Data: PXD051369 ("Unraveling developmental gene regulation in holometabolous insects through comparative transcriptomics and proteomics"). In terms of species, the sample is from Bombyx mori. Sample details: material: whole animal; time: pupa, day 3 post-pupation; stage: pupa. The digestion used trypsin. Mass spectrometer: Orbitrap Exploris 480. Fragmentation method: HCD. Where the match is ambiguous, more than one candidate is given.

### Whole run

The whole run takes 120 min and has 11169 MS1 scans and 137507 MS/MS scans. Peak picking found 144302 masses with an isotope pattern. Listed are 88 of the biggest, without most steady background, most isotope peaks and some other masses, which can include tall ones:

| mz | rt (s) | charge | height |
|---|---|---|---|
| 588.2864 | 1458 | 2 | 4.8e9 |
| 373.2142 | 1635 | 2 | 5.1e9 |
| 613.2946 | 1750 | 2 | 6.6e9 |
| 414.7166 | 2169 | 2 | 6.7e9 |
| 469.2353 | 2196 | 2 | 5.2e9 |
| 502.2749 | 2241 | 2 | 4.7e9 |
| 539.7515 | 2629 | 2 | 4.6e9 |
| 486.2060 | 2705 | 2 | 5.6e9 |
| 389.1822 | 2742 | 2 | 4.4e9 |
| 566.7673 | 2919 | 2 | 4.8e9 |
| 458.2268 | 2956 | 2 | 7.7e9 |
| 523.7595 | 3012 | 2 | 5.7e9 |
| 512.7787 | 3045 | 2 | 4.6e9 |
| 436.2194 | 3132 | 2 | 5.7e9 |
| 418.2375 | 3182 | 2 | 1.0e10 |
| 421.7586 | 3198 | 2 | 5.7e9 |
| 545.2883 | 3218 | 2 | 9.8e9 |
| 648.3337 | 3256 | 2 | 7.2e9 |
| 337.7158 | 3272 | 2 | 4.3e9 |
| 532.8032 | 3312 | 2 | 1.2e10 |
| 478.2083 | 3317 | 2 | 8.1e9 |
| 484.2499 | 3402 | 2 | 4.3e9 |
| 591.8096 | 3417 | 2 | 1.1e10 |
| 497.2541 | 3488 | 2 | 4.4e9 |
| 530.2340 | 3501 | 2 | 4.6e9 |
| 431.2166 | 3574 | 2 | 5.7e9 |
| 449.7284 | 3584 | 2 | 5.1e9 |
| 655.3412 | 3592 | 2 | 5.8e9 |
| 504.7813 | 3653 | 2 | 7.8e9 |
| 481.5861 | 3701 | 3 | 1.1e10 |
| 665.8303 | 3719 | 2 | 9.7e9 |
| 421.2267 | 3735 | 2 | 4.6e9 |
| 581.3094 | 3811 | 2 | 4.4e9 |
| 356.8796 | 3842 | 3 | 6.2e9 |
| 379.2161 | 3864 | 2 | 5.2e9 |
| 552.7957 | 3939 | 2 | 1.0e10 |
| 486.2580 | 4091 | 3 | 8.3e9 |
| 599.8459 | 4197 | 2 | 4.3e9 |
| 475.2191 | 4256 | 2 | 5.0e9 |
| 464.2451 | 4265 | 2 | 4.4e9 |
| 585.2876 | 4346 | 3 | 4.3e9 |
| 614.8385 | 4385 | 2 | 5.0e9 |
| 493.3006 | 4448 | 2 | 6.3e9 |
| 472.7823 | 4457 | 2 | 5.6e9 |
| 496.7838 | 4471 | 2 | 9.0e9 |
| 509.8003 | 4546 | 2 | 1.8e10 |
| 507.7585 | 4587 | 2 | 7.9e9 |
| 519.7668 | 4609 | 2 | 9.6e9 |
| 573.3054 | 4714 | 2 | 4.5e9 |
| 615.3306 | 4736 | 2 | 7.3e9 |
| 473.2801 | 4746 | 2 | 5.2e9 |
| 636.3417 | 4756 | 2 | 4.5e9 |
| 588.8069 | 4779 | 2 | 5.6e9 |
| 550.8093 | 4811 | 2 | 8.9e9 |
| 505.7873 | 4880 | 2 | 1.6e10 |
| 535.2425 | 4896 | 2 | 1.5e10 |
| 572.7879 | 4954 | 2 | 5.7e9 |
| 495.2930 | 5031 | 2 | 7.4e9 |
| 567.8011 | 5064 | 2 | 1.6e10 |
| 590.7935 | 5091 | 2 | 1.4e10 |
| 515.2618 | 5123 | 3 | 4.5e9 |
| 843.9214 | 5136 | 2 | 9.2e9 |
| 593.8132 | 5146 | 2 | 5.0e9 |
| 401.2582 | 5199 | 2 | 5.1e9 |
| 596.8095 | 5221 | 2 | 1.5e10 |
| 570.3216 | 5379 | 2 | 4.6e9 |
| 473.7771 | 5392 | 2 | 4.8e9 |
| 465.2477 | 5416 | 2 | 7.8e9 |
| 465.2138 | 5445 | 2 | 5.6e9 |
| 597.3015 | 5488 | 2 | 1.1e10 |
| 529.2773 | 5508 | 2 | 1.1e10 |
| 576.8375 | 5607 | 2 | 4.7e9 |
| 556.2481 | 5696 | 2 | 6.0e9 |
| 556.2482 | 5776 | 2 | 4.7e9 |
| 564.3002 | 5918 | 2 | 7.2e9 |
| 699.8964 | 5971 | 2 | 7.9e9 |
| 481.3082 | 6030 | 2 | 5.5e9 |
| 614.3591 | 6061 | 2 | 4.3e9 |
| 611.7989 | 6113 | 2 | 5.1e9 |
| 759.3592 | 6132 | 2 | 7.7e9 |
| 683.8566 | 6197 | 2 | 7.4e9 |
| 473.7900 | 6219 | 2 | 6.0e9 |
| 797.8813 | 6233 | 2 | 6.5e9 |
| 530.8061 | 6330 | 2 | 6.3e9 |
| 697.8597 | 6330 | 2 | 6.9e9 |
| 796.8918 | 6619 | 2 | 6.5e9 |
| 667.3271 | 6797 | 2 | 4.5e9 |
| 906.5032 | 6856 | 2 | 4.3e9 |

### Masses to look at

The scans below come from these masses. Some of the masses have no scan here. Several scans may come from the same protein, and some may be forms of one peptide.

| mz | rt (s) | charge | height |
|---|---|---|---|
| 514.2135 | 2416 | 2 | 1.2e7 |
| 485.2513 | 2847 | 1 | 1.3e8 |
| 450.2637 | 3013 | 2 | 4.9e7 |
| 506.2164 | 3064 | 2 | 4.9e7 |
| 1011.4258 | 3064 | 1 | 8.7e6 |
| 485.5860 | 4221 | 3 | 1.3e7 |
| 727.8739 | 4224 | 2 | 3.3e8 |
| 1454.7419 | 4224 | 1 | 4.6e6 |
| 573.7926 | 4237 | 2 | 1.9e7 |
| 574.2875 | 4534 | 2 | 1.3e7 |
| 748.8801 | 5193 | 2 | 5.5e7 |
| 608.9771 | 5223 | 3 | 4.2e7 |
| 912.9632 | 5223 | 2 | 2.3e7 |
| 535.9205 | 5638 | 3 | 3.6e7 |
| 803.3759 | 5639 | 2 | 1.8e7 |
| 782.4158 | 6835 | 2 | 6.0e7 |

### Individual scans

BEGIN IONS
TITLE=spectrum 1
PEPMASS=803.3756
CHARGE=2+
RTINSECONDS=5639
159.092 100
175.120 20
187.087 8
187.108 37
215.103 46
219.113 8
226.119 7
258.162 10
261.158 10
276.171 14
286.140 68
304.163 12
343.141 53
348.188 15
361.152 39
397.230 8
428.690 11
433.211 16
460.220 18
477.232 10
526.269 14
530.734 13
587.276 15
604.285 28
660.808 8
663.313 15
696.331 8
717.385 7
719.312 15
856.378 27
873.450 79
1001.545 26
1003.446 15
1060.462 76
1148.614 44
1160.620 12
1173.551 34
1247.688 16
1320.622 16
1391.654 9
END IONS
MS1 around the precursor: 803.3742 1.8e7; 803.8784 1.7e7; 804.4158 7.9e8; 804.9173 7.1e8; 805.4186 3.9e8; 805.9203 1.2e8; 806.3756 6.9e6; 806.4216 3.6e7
Top candidate: DVAFIGFHDWNER
Certainty: 0.99
Interpreted peaks:
immonium W: 159.092
y(1): 175.120
a(2): 187.108
b(2): 215.103
AF internal: 219.113
b(3): 286.140
y(2): 304.163
y(6)++: 428.690
b(4): 433.211
y(8)++: 530.734
y(9)++: 587.276
y(4): 604.285
y(10)++: 660.808
y(11)++: 696.331
y(5): 719.312
y(6): 856.378
y(7): 1003.446
y(8): 1060.462
y(9): 1173.551
y(10): 1320.622
y(11): 1391.654

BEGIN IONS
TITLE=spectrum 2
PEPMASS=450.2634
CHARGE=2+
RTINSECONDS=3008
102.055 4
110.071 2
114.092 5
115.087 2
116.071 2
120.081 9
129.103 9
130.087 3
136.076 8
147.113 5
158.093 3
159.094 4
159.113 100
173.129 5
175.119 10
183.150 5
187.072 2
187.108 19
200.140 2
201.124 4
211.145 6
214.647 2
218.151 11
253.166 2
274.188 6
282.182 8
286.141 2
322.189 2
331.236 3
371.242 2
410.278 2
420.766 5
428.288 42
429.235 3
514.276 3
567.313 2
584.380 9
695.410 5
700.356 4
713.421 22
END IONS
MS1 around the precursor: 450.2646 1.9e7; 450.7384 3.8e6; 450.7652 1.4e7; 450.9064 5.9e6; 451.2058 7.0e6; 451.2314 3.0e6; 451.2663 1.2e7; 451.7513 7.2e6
Top candidate: SVEGVPLAK
Certainty: 0.99
Interpreted peaks:
immonium E: 102.055
y(1)-H2O: 129.103
y(1)-NH3: 130.087
y(1): 147.113
a(2): 159.113
PL-CO internal: 183.150
EG internal: 187.072
b(2): 187.108
y(2)-H2O: 200.140
y(2)-NH3: 201.124
PL internal: 211.145
y(4)++: 214.647
y(2): 218.151
PLA internal: 282.182
VEG internal: 286.141
y(3): 331.236
y(4)-H2O: 410.278
y(4): 428.288
y(6): 584.380
y(7)-H2O: 695.410
y(7): 713.421

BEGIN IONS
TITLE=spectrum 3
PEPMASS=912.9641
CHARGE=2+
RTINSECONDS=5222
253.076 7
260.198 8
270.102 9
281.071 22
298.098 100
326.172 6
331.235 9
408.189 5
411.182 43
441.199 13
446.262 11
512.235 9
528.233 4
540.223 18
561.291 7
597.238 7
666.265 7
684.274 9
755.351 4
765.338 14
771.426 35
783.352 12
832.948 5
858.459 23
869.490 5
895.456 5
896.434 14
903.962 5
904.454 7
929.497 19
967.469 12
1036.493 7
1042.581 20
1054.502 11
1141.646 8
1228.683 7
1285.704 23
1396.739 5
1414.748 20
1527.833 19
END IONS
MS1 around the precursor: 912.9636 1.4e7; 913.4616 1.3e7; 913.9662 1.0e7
Top candidate: C[+57.0215]HLEGSVLASPLDDALK
Certainty: 0.99
Interpreted peaks:
y(2): 260.198
a(2): 270.102
b(2): 298.098
PLD internal: 326.172
y(3): 331.235
b(3): 411.182
PLDD internal: 441.199
y(4): 446.262
PLDDA internal: 512.235
b(4): 540.223
y(5): 561.291
b(6)-H2O: 666.265
b(6): 684.274
a(7): 755.351
b(7)-H2O: 765.338
y(7): 771.426
b(7): 783.352
y(16)++: 832.948
y(8): 858.459
b(8): 896.434
parent-H2O++: 903.962
parent-NH3++: 904.454
y(9): 929.497
b(9): 967.469
b(10)-H2O: 1036.493
y(10): 1042.581
b(10): 1054.502
y(11): 1141.646
y(12): 1228.683
y(13): 1285.704
y(14)-H2O: 1396.739
y(14): 1414.748
y(15): 1527.833

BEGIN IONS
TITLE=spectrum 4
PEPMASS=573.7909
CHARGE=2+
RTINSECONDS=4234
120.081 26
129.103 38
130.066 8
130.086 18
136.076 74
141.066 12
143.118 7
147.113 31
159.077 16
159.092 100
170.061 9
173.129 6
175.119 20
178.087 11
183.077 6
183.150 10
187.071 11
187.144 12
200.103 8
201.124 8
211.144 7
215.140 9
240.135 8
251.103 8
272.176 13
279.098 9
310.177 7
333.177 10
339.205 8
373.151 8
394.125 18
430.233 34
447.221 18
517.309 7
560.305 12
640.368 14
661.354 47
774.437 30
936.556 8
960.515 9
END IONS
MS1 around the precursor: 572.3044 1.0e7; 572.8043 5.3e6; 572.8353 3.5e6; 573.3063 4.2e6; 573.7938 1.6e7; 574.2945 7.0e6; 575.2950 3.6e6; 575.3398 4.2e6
Top candidate: GEWLTINGEK
Certainty: 0.90
Interpreted peaks:
y(1)-H2O: 129.103
y(1)-NH3: 130.086
y(1): 147.113
a(2): 159.077
immonium W: 159.092
b(2): 187.071
LT-CO internal: 187.144
LT internal: 215.140
y(3): 333.177
b(3): 373.151
y(4): 447.221
y(5): 560.305
y(6): 661.354
y(7): 774.437
y(8): 960.515

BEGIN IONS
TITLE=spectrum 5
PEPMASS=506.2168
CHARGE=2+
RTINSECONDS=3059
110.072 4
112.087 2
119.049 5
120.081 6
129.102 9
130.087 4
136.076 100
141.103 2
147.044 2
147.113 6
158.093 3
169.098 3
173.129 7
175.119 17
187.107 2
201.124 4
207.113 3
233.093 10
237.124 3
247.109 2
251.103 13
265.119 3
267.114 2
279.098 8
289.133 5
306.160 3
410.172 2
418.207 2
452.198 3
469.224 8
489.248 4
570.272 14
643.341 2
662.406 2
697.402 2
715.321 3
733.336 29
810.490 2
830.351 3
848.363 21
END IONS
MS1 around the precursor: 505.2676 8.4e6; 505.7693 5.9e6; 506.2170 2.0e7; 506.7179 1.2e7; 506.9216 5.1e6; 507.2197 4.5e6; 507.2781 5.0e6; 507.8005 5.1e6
Top candidate: YDYTYMR
Certainty: 0.99
Interpreted peaks:
immonium R-NH3: 112.087
immonium Y: 136.076
y(1)-NH3: 158.093
y(1): 175.119
YT-CO internal: 237.124
YT-H2O internal: 247.109
a(2): 251.103
YT internal: 265.119
b(2): 279.098
y(2)-NH3: 289.133
y(2): 306.160
y(3)-NH3: 452.198
y(3): 469.224
y(4): 570.272
y(5)-H2O: 715.321
y(5): 733.336
y(6)-H2O: 830.351
y(6): 848.363

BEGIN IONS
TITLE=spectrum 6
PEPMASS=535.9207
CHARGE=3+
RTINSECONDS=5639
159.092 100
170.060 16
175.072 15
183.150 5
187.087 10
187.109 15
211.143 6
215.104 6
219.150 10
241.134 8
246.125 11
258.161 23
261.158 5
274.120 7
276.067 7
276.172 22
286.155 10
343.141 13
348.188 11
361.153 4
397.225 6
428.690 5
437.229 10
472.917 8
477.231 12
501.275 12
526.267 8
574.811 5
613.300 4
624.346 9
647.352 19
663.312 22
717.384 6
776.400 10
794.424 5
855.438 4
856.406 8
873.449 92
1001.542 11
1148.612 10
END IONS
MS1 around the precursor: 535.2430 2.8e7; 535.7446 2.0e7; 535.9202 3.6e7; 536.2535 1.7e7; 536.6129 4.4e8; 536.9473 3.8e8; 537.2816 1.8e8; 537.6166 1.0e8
Top candidate: DVAFIGFHDWNER
Certainty: 0.60
Interpreted peaks:
immonium W: 159.092
a(2): 187.109
b(2): 215.104
y(2)-H2O: 286.155
y(6)++: 428.690
Apparently also in the isolation window: SSWVFKPLWESNK [z=3] - b(2) 175.072, y(2) 261.158, y(3) 348.188, b(3) 361.153, y(4) 477.231, y(5) 663.312, y(7) 873.449, y(8) 1001.542, y(9) 1148.612

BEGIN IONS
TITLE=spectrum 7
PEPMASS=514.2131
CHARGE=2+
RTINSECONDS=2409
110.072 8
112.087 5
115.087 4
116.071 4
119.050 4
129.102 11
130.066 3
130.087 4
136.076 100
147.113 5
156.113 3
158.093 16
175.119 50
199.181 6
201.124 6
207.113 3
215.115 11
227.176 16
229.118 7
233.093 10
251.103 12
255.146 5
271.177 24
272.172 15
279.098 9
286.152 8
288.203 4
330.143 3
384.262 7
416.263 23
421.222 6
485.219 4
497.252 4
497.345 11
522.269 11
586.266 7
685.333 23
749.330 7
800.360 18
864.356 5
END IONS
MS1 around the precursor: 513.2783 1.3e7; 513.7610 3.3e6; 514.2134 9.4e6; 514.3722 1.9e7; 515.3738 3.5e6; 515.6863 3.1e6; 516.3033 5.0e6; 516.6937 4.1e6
Relative to scan 5, the neutral mass is about 15.99 Da heavier. Shared peaks include that scan's b(2) and y(1). Moved by the same mass: that scan's y(3) to 485.219, y(4) to 586.266, y(5) to 749.330, y(6) to 864.356.
Top candidate: YDYTYM[+15.9949]R
Certainty: 0.99
Interpreted peaks:
immonium R-NH3: 112.087
immonium Y: 136.076
y(1)-NH3: 158.093
y(1): 175.119
a(2): 251.103
b(2): 279.098
y(3)-CH4SO: 421.222
y(3): 485.219
y(4)-CH4SO: 522.269
y(4): 586.266
y(5)-CH4SO: 685.333
y(5): 749.330
y(6)-CH4SO: 800.360
y(6): 864.356

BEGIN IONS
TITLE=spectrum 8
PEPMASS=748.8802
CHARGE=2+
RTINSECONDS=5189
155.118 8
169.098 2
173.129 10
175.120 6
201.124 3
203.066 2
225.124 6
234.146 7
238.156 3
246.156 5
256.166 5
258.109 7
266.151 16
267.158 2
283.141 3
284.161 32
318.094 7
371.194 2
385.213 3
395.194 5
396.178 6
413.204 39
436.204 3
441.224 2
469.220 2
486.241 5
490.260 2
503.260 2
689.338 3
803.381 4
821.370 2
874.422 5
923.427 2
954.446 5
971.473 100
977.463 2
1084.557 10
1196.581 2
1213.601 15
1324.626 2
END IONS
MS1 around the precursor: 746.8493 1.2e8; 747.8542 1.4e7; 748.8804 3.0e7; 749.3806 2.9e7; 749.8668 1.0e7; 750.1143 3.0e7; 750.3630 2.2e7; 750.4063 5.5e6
Top candidate: [+42.0106]-LQEIPANWQEAR
Certainty: 0.80
Interpreted peaks:
PA internal: 169.098
y(1): 175.120
y(2): 246.156
a(2): 256.166
QE internal: 258.109
b(2)-H2O: 266.151
PAN internal: 283.141
b(2): 284.161
QEI internal: 371.194
a(3): 385.213
b(3)-H2O: 395.194
b(3)-NH3: 396.178
b(3): 413.204
PANW internal: 469.220
y(8)++: 486.241
y(4): 503.260
y(5): 689.338
y(6): 803.381
y(7): 874.422
y(8)-NH3: 954.446
y(8): 971.473
y(9): 1084.557
y(10)-NH3: 1196.581
y(10): 1213.601
y(11)-NH3: 1324.626

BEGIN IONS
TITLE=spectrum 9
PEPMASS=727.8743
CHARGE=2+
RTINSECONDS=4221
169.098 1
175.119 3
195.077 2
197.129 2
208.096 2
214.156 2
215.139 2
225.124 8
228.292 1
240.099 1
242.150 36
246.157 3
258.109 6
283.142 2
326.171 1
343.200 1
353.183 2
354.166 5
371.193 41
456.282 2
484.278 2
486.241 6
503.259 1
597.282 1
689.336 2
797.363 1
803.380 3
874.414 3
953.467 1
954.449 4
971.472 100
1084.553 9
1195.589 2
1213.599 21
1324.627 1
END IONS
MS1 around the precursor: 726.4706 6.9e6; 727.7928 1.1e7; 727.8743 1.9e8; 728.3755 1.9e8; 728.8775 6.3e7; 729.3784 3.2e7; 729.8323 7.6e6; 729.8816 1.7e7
Top candidate: LQEIPANWQEAR
Certainty: 0.99
Interpreted peaks:
PA internal: 169.098
y(1): 175.119
a(2): 214.156
b(2)-NH3: 225.124
QE-H2O internal: 240.099
b(2): 242.150
y(2): 246.157
QE internal: 258.109
PAN internal: 283.142
a(3): 343.200
b(3)-H2O: 353.183
b(3)-NH3: 354.166
b(3): 371.193
a(4): 456.282
b(4): 484.278
y(8)++: 486.241
y(4): 503.259
PANWQ internal: 597.282
y(5): 689.336
y(6): 803.380
y(7): 874.414
y(8)-H2O: 953.467
y(8)-NH3: 954.449
y(8): 971.472
y(9): 1084.553
y(10)-H2O: 1195.589
y(10): 1213.599
y(11)-NH3: 1324.627

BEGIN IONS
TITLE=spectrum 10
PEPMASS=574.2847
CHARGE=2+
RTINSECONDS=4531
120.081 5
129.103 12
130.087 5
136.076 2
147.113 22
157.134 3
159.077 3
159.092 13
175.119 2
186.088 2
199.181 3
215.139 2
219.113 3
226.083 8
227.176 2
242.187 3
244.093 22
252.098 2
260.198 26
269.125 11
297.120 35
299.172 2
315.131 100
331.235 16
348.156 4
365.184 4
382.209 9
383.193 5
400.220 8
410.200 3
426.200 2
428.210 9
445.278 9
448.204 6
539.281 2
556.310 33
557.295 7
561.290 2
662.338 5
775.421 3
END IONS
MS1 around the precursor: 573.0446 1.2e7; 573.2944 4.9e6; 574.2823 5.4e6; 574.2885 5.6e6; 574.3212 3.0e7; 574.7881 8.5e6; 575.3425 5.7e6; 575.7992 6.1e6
Against scan 4, the neutral mass is about 0.99 Da heavier. Recurring here: that scan's y(1). Shifted by that mass: that scan's y(4) to 448.204, y(5) to 561.290, y(6) to 662.338, y(7) to 775.421.
Top candidate: GEWLTIN[+0.9840]GEK
Certainty: 0.85
Interpreted peaks:
y(1)-H2O: 129.103
y(1)-NH3: 130.087
y(1): 147.113
a(2): 159.077
immonium W: 159.092
y(4): 448.204
y(5): 561.290
y(6): 662.338
y(7): 775.421

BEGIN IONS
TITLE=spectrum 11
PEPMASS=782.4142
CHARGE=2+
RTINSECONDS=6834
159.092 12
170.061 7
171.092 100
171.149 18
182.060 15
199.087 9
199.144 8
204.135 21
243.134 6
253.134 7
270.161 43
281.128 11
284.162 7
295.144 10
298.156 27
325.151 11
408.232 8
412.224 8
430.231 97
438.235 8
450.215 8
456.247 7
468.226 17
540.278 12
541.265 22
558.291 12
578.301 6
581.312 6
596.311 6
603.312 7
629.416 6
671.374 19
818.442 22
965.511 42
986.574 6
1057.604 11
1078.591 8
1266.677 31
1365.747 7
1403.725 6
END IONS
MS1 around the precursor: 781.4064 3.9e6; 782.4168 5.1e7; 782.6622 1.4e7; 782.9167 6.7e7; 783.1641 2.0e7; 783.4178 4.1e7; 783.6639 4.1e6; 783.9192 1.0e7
Top candidate: unknown

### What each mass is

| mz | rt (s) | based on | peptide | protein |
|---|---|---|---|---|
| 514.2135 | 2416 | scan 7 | YDYTYM[+15.9949]R | a variant or close relative of C-type lectin domain-containing protein (A0A8R2AI98) |
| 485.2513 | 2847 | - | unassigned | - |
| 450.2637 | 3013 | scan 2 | SVEGVPLAK | a variant or close relative of C-type lectin domain-containing protein (A0A8R2AI98) |
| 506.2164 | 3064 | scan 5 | YDYTYMR | a variant or close relative of C-type lectin domain-containing protein (A0A8R2AI98) |
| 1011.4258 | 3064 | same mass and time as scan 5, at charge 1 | YDYTYMR | a variant or close relative of C-type lectin domain-containing protein (A0A8R2AI98) |
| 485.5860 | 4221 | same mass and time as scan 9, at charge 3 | LQEIPANWQEAR | C-type lectin domain-containing protein (A0A8R2AI98) |
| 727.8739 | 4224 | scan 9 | LQEIPANWQEAR | C-type lectin domain-containing protein (A0A8R2AI98) |
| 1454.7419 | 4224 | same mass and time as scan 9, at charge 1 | LQEIPANWQEAR | C-type lectin domain-containing protein (A0A8R2AI98) |
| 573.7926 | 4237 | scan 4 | GEWLTINGEK | a variant or close relative of C-type lectin domain-containing protein (A0A8R2AI98) |
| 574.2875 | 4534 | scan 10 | GEWLTIN[+0.9840]GEK | a variant or close relative of C-type lectin domain-containing protein (A0A8R2AI98) |
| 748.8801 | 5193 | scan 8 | [+42.0106]-LQEIPANWQEAR (uncertain) | C-type lectin domain-containing protein (A0A8R2AI98), if the peptide is right |
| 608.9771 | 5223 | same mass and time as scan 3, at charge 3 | C[+57.0215]HLEGSVLASPLDDALK | C-type lectin domain-containing protein (A0A8R2AI98) |
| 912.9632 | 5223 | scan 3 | C[+57.0215]HLEGSVLASPLDDALK | C-type lectin domain-containing protein (A0A8R2AI98) |
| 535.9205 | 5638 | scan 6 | DVAFIGFHDWNER (uncertain) | a variant or close relative of C-type lectin domain-containing protein (A0A8R2AI98), if the peptide is right |
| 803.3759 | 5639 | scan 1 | DVAFIGFHDWNER | a variant or close relative of C-type lectin domain-containing protein (A0A8R2AI98) |
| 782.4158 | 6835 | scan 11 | unassigned | - |

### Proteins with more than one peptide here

- Scans 1, 2, 3, 4, 5, 7, 9 and 10: 6 peptides of C-type lectin domain-containing protein (101736745, A0A8R2AI98) or of its close relatives. Scans 6 and 8 may belong here too.